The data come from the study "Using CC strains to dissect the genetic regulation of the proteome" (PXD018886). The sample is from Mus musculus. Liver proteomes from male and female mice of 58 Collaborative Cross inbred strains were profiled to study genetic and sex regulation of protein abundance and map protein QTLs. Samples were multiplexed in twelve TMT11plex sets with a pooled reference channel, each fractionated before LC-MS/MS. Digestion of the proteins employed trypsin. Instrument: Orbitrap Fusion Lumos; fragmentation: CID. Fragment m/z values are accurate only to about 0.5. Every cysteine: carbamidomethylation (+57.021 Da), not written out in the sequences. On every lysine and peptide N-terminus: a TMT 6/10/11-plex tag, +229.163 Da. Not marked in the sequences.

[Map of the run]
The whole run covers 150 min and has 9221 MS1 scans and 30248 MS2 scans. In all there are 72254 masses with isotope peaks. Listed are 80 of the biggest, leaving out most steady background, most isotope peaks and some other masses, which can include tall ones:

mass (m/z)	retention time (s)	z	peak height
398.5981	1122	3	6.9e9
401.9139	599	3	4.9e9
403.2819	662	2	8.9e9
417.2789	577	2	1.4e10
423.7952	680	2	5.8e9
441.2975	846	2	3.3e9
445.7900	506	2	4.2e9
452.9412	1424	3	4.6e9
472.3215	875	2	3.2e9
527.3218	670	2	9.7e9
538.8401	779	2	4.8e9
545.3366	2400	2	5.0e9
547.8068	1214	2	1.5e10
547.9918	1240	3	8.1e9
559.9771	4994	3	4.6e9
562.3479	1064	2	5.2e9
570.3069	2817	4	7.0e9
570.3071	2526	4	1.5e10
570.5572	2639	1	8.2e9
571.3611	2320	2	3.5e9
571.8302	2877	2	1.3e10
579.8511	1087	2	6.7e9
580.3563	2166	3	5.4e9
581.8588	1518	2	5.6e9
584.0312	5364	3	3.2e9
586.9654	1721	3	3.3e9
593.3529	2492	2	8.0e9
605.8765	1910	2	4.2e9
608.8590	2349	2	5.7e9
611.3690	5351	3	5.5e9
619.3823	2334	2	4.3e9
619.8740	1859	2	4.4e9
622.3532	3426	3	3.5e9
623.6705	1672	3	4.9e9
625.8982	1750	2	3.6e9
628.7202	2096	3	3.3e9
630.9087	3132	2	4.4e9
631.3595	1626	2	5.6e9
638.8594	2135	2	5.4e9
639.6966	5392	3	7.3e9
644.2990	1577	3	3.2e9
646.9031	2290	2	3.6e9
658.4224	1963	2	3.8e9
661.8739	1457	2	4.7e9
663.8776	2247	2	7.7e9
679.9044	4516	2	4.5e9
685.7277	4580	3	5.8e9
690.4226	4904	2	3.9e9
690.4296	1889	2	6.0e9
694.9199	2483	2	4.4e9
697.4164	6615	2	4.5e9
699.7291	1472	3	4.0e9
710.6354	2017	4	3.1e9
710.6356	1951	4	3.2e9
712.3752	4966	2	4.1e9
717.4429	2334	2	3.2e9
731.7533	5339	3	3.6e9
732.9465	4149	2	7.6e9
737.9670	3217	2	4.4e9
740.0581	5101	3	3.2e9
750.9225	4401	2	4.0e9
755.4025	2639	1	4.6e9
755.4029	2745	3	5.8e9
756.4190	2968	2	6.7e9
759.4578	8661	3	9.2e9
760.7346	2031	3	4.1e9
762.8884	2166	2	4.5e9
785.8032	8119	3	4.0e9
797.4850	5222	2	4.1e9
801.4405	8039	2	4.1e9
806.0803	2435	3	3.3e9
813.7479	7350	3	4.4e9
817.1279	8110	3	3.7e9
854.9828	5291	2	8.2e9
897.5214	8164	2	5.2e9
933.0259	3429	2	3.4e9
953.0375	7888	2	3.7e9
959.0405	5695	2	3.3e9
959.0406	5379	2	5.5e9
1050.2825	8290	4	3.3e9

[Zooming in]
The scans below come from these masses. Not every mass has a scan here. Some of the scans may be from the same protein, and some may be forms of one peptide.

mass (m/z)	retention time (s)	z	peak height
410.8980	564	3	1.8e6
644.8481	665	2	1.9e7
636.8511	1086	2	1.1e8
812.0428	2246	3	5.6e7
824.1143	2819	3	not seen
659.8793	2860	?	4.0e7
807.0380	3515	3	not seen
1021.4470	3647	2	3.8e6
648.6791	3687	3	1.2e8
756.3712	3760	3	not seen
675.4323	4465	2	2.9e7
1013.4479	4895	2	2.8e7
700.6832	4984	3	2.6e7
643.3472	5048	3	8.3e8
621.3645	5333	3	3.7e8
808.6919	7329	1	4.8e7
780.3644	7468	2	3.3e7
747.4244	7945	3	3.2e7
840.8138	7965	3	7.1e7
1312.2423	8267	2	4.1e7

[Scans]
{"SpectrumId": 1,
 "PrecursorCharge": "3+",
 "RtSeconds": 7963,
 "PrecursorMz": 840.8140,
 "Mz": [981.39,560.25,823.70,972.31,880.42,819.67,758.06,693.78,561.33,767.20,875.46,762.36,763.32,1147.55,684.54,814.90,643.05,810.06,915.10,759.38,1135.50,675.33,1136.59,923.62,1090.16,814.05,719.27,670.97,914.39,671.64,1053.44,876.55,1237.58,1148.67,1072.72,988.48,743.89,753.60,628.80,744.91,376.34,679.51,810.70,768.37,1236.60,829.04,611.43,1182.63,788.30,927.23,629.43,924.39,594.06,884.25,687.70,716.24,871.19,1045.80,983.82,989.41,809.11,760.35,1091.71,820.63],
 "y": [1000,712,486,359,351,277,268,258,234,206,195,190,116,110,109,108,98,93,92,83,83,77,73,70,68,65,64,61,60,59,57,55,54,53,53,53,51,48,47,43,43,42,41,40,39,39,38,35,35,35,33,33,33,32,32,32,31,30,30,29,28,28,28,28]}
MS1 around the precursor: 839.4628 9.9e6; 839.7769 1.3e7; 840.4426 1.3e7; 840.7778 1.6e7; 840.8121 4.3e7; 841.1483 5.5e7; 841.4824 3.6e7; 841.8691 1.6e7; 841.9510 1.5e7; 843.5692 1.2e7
Ranked matches:
- LIVGFPAYGHTFILSDPSK, probability 0.99
Source protein: Chitinase-like protein 3 (Chil3, O35744) (or a close relative)
Matched peaks: 560.25 = y3; 675.33 = y4; 762.36 = y5; 875.46 = y6; 988.48 = y7; 1135.50 = y8; 1236.60 = y9; 759.38 = b5; 1147.55 = b9; 643.05 = b10++; 693.78 = b11++; 767.20 = b12++; 823.70 = b13++; 880.42 = b14++; 923.62 = b15++; 981.39 = b16++; 684.54 = b11-H2O++; 758.06 = b12-H2O++; 814.90 = b13-H2O++ or b13-NH3++; 561.33 = y3 isotope; 760.35 = b5 isotope; 763.32 = y5 isotope; 876.55 = y6 isotope; 989.41 = y7 isotope; 1136.59 = y8 isotope; 1148.67 = b9 isotope

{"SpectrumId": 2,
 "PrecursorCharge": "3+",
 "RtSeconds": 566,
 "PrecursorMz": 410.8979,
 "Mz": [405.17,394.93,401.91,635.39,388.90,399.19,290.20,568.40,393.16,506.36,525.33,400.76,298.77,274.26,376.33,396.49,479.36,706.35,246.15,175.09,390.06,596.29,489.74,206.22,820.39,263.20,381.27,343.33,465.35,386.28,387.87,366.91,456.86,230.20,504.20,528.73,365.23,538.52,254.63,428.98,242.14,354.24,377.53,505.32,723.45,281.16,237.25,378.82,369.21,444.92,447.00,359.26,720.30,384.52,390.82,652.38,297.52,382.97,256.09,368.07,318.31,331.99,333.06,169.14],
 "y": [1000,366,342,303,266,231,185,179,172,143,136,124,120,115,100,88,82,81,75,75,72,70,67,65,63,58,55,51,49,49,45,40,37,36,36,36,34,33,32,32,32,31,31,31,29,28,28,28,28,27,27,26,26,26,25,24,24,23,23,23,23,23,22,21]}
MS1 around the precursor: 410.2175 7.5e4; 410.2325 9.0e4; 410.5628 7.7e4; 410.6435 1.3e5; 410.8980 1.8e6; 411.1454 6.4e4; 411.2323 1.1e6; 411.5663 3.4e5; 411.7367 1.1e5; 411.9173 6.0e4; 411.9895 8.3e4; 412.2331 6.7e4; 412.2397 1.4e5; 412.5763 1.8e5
Ranked matches:
- LYEANHVR, probability 0.99
Source protein: Trans-1,2-dihydrobenzene-1,2-diol dehydrogenase (Dhdh, Q9DBB8)
Matched peaks: 175.09 = y1; 274.26 = y2; 525.33 = y4; 263.20 = y4++; 596.29 = y5; 298.77 = y5++; 343.33 = b1; 506.36 = b2; 635.39 = b3; 706.35 = b4; 820.39 = b5; 479.36 = b6++; 393.16 = y3-H2O; 401.91 = b5-H2O++; 405.17 = parent-H2O+++

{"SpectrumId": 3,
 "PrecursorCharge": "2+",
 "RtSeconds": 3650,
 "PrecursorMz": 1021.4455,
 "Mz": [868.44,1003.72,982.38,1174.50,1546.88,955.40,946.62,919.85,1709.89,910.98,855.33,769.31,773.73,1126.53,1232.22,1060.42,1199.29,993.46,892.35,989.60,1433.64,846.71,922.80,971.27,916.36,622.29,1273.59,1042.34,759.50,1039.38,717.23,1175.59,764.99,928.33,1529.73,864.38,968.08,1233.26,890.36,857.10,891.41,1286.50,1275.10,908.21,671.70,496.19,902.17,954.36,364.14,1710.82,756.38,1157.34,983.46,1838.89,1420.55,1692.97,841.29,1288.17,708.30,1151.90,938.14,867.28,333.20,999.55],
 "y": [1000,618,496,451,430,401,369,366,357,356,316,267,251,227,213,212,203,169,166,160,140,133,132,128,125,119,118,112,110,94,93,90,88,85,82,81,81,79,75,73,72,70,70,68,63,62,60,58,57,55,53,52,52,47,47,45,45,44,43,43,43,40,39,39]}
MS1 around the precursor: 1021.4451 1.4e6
Ranked matches:
- DYNFVNGSCM(+15.99)LYEAN, probability 0.99
Source protein: Trans-1,2-dihydrobenzene-1,2-diol dehydrogenase (Dhdh, Q9DBB8)
Matched peaks: 333.20 = y3; 496.19 = y4; 756.38 = y6; 916.36 = y7; 1060.42 = y9; 1174.50 = y10; 1273.59 = y11; 1420.55 = y12; 622.29 = b3; 769.31 = b4; 868.44 = b5; 982.38 = b6; 1039.38 = b7; 1126.53 = b8; 1286.50 = b9; 1433.64 = b10; 1546.88 = b11; 1709.89 = b12; 1838.89 = b13; 1042.34 = y9-H2O; 1529.73 = b11-NH3; 954.36 = a6; 983.46 = b6 isotope; 1175.59 = y10 isotope; 1710.82 = b12 isotope

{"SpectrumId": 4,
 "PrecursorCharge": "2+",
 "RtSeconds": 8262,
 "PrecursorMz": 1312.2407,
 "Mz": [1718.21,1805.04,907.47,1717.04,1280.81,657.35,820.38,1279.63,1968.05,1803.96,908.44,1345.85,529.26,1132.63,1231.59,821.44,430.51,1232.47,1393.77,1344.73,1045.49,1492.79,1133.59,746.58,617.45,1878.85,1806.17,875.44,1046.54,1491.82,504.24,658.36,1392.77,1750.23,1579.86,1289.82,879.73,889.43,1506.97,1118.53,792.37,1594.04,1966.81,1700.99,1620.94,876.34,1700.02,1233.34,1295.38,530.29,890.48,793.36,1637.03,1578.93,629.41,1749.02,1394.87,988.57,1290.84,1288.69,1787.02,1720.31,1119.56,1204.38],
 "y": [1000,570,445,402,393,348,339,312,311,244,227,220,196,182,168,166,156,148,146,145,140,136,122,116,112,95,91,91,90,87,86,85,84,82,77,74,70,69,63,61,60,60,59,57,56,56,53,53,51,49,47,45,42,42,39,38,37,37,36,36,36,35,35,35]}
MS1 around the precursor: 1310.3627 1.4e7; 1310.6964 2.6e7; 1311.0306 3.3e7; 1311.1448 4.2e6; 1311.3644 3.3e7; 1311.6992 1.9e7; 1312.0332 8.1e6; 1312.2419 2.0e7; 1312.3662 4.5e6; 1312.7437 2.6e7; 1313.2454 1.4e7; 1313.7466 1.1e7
Ranked matches:
- TVVQYSPNLIFSGIEEIQK, probability 0.99
Source protein: Integrin alpha-1 (Itga1, Q3V3R4)
Matched peaks: 504.24 = y2; 617.45 = y3; 746.58 = y4; 875.44 = y5; 988.57 = y6; 1045.49 = y7; 1132.63 = y8; 1279.63 = y9; 1392.77 = y10; 1717.04 = y13; 1803.96 = y14; 430.51 = b2; 529.26 = b3; 657.35 = b4; 820.38 = b5; 907.47 = b6; 1118.53 = b8; 1231.59 = b9; 1344.73 = b10; 1491.82 = b11; 1578.93 = b12; 1749.02 = b14; 1700.02 = y13-NH3; 1787.02 = y14-NH3; 889.43 = b6-H2O; 629.41 = a4; 792.37 = a5; 530.29 = b3 isotope; 658.36 = b4 isotope; 821.44 = b5 isotope; 876.34 = y5 isotope; 908.44 = b6 isotope; 1046.54 = y7 isotope; 1119.56 = b8 isotope; 1133.59 = y8 isotope; 1232.47 = b9 isotope; 1700.99 = y13-NH3 isotope

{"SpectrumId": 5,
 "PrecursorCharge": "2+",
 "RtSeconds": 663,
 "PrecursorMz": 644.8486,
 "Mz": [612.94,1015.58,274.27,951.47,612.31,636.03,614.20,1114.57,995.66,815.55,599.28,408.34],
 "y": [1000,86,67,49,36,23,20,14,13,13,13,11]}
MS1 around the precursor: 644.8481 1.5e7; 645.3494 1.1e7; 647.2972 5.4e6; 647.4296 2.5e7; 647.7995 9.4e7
Ranked matches:
- PM(+15.99)GVNAAEVR, probability 0.85
Source protein: Trans-1,2-dihydrobenzene-1,2-diol dehydrogenase (Dhdh, Q9DBB8)
Matched peaks: 274.27 = y2; 1015.58 = b8; 1114.57 = b9; 612.31 = b4-H2O; 636.03 = parent-H2O++

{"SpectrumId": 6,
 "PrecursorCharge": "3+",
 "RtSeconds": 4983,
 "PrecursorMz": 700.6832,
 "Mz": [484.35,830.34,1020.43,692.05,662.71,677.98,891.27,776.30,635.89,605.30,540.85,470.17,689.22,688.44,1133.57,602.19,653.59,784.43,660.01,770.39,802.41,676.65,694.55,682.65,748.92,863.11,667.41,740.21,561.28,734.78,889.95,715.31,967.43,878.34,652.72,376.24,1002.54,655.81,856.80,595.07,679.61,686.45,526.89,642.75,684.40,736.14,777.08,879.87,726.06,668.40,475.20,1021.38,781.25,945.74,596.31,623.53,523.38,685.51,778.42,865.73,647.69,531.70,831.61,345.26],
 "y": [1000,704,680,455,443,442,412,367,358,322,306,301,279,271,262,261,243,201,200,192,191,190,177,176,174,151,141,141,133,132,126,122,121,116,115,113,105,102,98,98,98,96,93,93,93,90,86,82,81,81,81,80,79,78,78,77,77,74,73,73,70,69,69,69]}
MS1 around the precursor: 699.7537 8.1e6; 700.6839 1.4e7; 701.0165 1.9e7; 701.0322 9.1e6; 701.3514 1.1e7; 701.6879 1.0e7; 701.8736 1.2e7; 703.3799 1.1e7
Ranked matches:
- DWALDHLEDSGAWVTR, probability 0.99
Source protein: Actin-related protein 5 (Actr5, Q80US4)
Matched peaks: 561.28 = y4; 689.22 = y6; 776.30 = y7; 891.27 = y8; 1020.43 = y9; 1133.57 = y10; 635.89 = y11++; 878.34 = y15++; 602.19 = b3; 715.31 = b4; 830.34 = b5; 967.43 = b6; 484.35 = b6++; 540.85 = b7++; 605.30 = b8++; 662.71 = b9++; 734.78 = b11++; 770.39 = b12++; 684.40 = y12-H2O++; 694.55 = parent-H2O+++; 1021.38 = y9 isotope

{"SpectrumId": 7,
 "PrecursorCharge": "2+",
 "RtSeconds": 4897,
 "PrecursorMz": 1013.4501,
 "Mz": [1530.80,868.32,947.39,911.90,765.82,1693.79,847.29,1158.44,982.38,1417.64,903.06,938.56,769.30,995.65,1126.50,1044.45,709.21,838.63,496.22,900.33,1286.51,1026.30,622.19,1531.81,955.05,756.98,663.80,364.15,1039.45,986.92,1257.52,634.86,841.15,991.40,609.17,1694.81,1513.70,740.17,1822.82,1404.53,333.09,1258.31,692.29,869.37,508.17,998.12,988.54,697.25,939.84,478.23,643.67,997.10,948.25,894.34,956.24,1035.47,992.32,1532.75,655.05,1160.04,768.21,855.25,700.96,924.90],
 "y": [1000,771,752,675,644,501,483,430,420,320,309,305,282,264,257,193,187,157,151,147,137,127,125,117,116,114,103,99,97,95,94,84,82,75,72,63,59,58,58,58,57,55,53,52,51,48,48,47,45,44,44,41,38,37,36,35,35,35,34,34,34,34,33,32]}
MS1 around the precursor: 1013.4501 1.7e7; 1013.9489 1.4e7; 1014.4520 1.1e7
Against scan 3, this peptide measures about 15.99 Da lighter. Recurring here: that scan's b4, b5, b6, b7, b8, b9, y3 and y4. Moved by the same mass: that scan's b10 to 1417.64, b11 to 1530.80, b12 to 1693.79, b13 to 1822.82, y6 to 740.17.
Ranked matches:
- DYNFVNGSCMLYEAN, probability 0.99
Source protein: Trans-1,2-dihydrobenzene-1,2-diol dehydrogenase (Dhdh, Q9DBB8)
Matched peaks: 333.09 = y3; 496.22 = y4; 609.17 = y5; 740.17 = y6; 900.33 = y7; 1044.45 = y9; 1158.44 = y10; 1257.52 = y11; 1404.53 = y12; 508.17 = b2; 622.19 = b3; 769.30 = b4; 868.32 = b5; 982.38 = b6; 1039.45 = b7; 1126.50 = b8; 1286.51 = b9; 1417.64 = b10; 1530.80 = b11; 1693.79 = b12; 1822.82 = b13; 478.23 = y4-H2O; 1026.30 = y9-H2O; 1513.70 = b11-NH3; 869.37 = b5 isotope; 1531.81 = b11 isotope; 1694.81 = b12 isotope

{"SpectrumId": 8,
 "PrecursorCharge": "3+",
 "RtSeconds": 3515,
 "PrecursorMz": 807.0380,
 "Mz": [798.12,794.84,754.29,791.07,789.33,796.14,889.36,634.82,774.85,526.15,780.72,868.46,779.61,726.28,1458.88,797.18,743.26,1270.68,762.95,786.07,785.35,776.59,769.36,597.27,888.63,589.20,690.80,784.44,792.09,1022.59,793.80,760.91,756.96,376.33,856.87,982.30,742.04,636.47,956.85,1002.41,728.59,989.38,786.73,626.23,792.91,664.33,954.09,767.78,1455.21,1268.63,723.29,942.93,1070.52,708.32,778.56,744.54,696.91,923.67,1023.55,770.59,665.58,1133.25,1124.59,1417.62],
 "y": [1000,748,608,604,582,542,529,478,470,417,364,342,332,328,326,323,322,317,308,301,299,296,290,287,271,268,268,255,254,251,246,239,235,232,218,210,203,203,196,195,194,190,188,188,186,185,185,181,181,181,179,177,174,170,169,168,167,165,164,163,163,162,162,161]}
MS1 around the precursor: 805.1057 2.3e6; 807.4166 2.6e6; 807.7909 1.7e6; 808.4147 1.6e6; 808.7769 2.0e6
Compared with scan 7, this peptide measures about 393.21 Da heavier. The peaks in common include that scan's b4, b5, b6 and b10. Moved by the same mass: scan 7's y3 to 726.28 (y6 here), y4 to 889.36 (y7 here), y5 to 1002.41 (y8 here).
Ranked matches:
- DYNFVNGSCMLYEAN(+0.98)HVR, probability 0.90
Source protein: Trans-1,2-dihydrobenzene-1,2-diol dehydrogenase (Dhdh, Q9DBB8)
Matched peaks: 526.15 = y4; 597.27 = y5; 726.28 = y6; 889.36 = y7; 1002.41 = y8; 690.80 = y11++; 776.59 = y13++; 956.85 = y16++; 769.36 = b4; 868.46 = b5; 982.30 = b6; 1417.62 = b10; 708.32 = y6-H2O; 634.82 = b9-H2O++; 756.96 = b11-H2O++

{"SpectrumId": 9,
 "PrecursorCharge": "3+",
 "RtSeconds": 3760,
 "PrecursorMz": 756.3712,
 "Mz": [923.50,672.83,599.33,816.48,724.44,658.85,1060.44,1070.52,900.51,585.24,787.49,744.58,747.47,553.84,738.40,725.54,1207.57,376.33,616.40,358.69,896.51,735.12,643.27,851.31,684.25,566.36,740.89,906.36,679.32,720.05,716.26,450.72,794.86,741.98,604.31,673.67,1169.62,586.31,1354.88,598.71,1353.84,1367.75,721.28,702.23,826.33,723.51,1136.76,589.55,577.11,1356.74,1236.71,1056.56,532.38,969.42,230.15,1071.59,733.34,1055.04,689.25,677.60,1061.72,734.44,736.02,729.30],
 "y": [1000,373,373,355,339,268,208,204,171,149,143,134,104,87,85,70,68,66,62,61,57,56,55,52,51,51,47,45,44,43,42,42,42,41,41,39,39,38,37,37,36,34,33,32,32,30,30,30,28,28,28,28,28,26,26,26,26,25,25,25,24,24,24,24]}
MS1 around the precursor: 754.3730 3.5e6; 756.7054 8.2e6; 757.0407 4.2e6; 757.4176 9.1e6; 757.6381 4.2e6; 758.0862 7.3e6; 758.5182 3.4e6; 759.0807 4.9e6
Ranked matches:
- GGNSNGALCHFPFLYNNR, probability 0.99
Source protein: Fibronectin (Fn1, P11276)
Matched peaks: 566.36 = y4; 679.32 = y5; 826.33 = y6; 923.50 = y7; 1070.52 = y8; 1207.57 = y9; 1367.75 = y10; 684.25 = y10++; 740.89 = y11++; 716.26 = b6; 787.49 = b7; 900.51 = b8; 1060.44 = b9; 599.33 = b10++; 672.83 = b11++; 794.86 = b13++; 851.31 = b14++; 1071.59 = y8 isotope

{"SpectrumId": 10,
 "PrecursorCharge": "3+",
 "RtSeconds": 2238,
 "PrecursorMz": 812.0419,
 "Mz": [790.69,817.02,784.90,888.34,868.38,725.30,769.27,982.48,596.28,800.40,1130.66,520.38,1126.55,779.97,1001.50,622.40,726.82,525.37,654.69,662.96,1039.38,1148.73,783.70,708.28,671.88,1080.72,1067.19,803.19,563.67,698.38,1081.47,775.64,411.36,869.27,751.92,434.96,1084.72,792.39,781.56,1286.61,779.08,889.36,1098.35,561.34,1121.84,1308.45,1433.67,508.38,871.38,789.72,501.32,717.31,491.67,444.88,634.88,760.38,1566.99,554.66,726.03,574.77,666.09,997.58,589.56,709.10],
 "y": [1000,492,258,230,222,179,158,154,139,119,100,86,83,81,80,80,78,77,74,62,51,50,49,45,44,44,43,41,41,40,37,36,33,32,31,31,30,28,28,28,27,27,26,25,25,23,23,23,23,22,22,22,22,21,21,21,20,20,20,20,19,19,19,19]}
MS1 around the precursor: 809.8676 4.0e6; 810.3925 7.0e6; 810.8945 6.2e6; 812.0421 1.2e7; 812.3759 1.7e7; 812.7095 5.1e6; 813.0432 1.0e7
Against scan 3, the neutral mass is about 392.23 Da heavier. Recurring here: that scan's b3, b4, b5, b6, b7, b8, b9 and b10. Moved by the same mass: that scan's y3 to 725.30 (y6 here), y4 to 888.34 (y7 here), y7 to 1308.45 (y10 here).
Ranked matches:
- DYNFVNGSCM(+15.99)LYEANHVR, probability 0.99
Source protein: Trans-1,2-dihydrobenzene-1,2-diol dehydrogenase (Dhdh, Q9DBB8)
Matched peaks: 411.36 = y3; 525.37 = y4; 596.28 = y5; 725.30 = y6; 888.34 = y7; 444.88 = y7++; 1001.50 = y8; 501.32 = y8++; 1308.45 = y10; 654.69 = y10++; 698.38 = y11++; 726.82 = y12++; 622.40 = b3; 769.27 = b4; 868.38 = b5; 982.48 = b6; 1039.38 = b7; 520.38 = b7++; 1126.55 = b8; 1286.61 = b9; 1433.67 = b10; 717.31 = b10++; 1130.66 = b17++; 871.38 = y7-NH3; 634.88 = b9-H2O++; 869.27 = b5 isotope; 889.36 = y7 isotope

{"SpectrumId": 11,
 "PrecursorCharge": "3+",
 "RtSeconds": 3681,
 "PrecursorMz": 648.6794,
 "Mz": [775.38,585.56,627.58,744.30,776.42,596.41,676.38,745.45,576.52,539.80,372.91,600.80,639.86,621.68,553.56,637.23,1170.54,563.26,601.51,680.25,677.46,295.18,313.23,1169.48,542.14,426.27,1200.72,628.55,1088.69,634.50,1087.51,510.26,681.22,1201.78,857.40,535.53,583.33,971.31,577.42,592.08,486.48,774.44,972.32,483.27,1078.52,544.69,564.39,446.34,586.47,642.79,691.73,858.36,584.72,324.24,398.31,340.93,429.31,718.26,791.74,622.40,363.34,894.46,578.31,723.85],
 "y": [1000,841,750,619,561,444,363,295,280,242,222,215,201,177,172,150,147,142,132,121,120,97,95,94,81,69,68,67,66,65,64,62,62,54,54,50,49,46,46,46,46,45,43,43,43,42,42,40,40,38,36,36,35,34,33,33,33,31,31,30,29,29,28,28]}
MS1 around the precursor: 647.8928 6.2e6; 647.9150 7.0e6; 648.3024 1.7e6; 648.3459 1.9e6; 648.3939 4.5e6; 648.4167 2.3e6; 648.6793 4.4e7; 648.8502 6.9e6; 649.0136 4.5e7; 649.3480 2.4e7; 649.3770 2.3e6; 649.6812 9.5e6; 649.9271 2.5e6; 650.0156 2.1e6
Ranked matches:
- FADIVPTNLPHM(+15.99)TSR, probability 0.99
Source protein: Cytochrome P450 2D26 (Cyp2d26, Q8CIM7)
Matched peaks: 510.26 = y4; 744.30 = y6; 372.91 = y6++; 857.40 = y7; 429.31 = y7++; 1169.48 = y10; 585.56 = y10++; 563.26 = b3; 676.38 = b4; 775.38 = b5; 1087.51 = b8; 1200.72 = b9; 600.80 = b9++; 564.39 = b3 isotope; 677.46 = b4 isotope; 745.45 = y6 isotope; 776.42 = b5 isotope; 858.36 = y7 isotope; 1201.78 = b9 isotope

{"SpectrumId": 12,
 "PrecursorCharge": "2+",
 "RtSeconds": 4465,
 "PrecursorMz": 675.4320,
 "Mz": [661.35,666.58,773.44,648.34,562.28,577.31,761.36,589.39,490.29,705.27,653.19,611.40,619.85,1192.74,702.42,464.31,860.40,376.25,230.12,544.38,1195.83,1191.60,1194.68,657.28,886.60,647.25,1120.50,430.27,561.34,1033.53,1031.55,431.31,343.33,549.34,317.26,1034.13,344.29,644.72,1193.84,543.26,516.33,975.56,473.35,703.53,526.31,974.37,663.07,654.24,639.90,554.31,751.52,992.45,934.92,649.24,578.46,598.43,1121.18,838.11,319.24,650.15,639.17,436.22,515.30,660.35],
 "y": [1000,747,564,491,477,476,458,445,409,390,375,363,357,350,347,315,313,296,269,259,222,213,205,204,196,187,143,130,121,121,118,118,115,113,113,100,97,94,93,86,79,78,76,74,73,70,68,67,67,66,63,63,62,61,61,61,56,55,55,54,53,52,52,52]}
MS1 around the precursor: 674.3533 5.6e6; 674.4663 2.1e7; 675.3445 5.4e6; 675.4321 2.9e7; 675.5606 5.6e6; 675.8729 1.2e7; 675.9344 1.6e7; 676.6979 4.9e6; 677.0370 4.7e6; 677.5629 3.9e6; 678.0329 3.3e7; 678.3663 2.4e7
Ranked matches:
- SFIALVNK, probability 0.99
Source protein: Cytochrome P450 2D26 (Cyp2d26, Q8CIM7)
Matched peaks: 376.25 = y1; 490.29 = y2; 589.39 = y3; 702.42 = y4; 773.44 = y5; 886.60 = y6; 1033.53 = y7; 317.26 = b1; 464.31 = b2; 577.31 = b3; 648.34 = b4; 761.36 = b5; 860.40 = b6; 473.35 = y2-NH3; 436.22 = a2; 549.34 = a3; 666.58 = parent-H2O++; 578.46 = b3 isotope; 649.24 = b4 isotope; 703.53 = y4 isotope

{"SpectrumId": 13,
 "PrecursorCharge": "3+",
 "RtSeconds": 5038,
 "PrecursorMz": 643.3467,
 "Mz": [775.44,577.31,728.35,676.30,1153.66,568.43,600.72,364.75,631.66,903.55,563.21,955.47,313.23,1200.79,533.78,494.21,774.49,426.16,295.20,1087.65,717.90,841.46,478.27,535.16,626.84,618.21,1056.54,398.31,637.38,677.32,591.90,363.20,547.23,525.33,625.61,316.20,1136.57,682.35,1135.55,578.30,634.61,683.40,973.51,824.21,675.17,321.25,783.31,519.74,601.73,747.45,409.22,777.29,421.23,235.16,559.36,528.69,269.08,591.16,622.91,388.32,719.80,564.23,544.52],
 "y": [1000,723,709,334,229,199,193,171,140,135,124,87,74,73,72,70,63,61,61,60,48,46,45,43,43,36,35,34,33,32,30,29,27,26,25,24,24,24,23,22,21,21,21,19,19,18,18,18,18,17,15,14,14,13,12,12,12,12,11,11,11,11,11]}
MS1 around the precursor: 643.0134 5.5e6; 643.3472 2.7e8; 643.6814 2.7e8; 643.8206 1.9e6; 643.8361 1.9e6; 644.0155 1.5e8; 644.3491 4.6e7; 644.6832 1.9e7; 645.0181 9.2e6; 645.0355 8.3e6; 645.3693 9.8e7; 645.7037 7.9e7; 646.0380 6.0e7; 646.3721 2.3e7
Relative to scan 11, this peptide measures about 16.00 Da lighter. The peaks in common include that scan's b3, b4, b5, b8, b9 and b9++. Shifted by that mass, divided by the ion's charge: scan 11's y4 to 494.21, y6 to 728.35, y6++ to 364.75, y7 to 841.46, y10 to 1153.66.
Ranked matches:
- FADIVPTNLPHMTSR, probability 0.99
Source protein: Cytochrome P450 2D26 (Cyp2d26, Q8CIM7)
Matched peaks: 363.20 = y3; 494.21 = y4; 316.20 = y5++; 728.35 = y6; 364.75 = y6++; 841.46 = y7; 955.47 = y8; 1056.54 = y9; 1153.66 = y10; 577.31 = y10++; 626.84 = y11++; 563.21 = b3; 676.30 = b4; 775.44 = b5; 973.51 = b7; 1087.65 = b8; 1200.79 = b9; 600.72 = b9++; 717.90 = b11++; 1135.55 = y10-H2O; 1136.57 = y10-NH3; 568.43 = y10-H2O++; 591.90 = b9-H2O++; 774.49 = b12-H2O++; 564.23 = b3 isotope; 677.32 = b4 isotope

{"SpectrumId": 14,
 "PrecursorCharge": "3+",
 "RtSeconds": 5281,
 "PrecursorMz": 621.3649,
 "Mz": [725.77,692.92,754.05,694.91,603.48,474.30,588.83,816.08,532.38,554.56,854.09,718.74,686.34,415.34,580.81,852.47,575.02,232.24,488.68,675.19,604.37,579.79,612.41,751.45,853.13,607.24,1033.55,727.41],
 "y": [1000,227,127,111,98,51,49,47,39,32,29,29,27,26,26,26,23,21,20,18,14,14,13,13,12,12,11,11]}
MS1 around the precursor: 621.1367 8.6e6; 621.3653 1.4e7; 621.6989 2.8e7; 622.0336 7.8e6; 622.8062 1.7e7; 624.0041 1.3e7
Ranked matches:
- KIEFSLPDLEGR, probability 0.99
Source protein: 26S proteasome regulatory subunit 7 (Psmc2, P46471)
Matched peaks: 232.24 = y2; 474.30 = y4; 686.34 = y6; 1033.55 = y9; 415.34 = b3++; 532.38 = b5++; 588.83 = b6++; 694.91 = b8++; 816.08 = b10++

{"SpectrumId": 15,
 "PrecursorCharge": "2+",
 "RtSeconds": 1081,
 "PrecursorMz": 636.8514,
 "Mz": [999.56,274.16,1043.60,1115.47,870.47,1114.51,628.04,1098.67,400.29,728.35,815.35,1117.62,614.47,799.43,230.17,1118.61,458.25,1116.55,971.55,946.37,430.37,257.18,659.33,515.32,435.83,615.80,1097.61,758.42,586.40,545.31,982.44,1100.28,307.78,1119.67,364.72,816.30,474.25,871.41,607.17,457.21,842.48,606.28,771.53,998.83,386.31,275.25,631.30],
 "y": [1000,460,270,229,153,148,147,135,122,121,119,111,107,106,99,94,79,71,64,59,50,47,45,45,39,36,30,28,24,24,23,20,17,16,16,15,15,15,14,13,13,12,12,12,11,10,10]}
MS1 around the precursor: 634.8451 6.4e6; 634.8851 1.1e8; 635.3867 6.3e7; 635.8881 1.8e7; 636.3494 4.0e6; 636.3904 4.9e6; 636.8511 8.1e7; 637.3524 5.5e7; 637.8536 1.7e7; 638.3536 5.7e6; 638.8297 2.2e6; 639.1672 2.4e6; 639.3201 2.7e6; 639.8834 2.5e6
Against scan 5, this peptide measures about 15.99 Da lighter. The peaks in common include scan 5's y2. Shifted by that mass: that scan's b8 to 999.56, b9 to 1098.67.
Ranked matches:
- PMGVNAAEVR, probability 0.99
Source protein: Trans-1,2-dihydrobenzene-1,2-diol dehydrogenase (Dhdh, Q9DBB8)
Matched peaks: 274.16 = y2; 474.25 = y4; 545.31 = y5; 659.33 = y6; 758.42 = y7; 815.35 = y8; 946.37 = y9; 458.25 = b2; 515.32 = b3; 614.47 = b4; 728.35 = b5; 799.43 = b6; 870.47 = b7; 999.56 = b8; 1098.67 = b9; 257.18 = y2-NH3; 982.44 = b8-NH3; 430.37 = a2; 586.40 = a4; 971.55 = a8; 628.04 = parent-H2O++; 816.30 = y8 isotope; 871.41 = b7 isotope

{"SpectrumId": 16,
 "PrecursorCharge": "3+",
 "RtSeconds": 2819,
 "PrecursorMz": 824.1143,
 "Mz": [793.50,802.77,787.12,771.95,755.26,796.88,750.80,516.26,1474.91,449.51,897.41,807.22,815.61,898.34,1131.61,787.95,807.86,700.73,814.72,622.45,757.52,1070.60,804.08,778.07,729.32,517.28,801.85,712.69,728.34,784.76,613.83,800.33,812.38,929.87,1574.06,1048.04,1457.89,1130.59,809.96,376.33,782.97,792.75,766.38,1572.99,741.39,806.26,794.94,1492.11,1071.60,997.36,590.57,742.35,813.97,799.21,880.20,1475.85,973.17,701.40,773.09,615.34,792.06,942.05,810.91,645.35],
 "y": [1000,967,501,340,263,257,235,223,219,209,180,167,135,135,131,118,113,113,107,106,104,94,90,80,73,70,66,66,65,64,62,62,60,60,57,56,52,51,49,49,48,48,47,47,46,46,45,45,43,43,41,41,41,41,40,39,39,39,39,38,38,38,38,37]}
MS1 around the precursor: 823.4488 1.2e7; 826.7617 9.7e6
Ranked matches:
- VLM(+15.99)ATNRPDTLDPALMRPGR at M+1, probability 0.80
Source protein: 26S proteasome regulatory subunit 7 (Psmc2, P46471), if the peptide is right
Matched peaks: 800.33 = y7; 897.41 = y8; 449.51 = y8++; 613.83 = y11++; 516.26 = b7++; 622.45 = b9++; 1457.89 = b11; 1572.99 = b12; 787.12 = b12++; 1574.06 = b12 isotope

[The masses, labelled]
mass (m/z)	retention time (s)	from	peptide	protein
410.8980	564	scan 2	LYEANHVR	Dhdh
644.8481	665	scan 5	PM(+15.99)GVNAAEVR	Dhdh
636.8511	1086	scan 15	PMGVNAAEVR	Dhdh
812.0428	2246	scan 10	DYNFVNGSCM(+15.99)LYEANHVR	Dhdh
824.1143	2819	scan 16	VLM(+15.99)ATNRPDTLDPALMRPGR at M+1 (uncertain)	Psmc2, if the peptide is right
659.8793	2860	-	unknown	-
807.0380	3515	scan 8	DYNFVNGSCMLYEAN(+0.98)HVR	Dhdh
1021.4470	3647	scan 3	DYNFVNGSCM(+15.99)LYEAN	Dhdh
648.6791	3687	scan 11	FADIVPTNLPHM(+15.99)TSR	Cyp2d26
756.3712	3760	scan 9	GGNSNGALCHFPFLYNNR	Fn1
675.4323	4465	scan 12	SFIALVNK	Cyp2d26
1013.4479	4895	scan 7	DYNFVNGSCMLYEAN	Dhdh
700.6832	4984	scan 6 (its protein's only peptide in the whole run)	DWALDHLEDSGAWVTR	Actr5 (rests on one peptide)
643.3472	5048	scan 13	FADIVPTNLPHMTSR	Cyp2d26
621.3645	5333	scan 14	KIEFSLPDLEGR	Psmc2
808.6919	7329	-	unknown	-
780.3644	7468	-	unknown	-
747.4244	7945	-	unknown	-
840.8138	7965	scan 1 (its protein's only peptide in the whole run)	LIVGFPAYGHTFILSDPSK	Chil3 (or a close relative) (rests on one peptide)
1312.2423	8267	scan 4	TVVQYSPNLIFSGIEEIQK	Itga1

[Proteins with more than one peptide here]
- Scans 2, 3, 5, 7, 8, 10 and 15: 4 peptides of Trans-1,2-dihydrobenzene-1,2-diol dehydrogenase (Dhdh, Q9DBB8). These scans cover residues 98-107 and 275-292 of its 333 residues.
- Scans 11, 12 and 13: 2 peptides of Cytochrome P450 2D26 (Cyp2d26, Q8CIM7). These scans cover residues 249-256 and 369-383 of its 500 residues.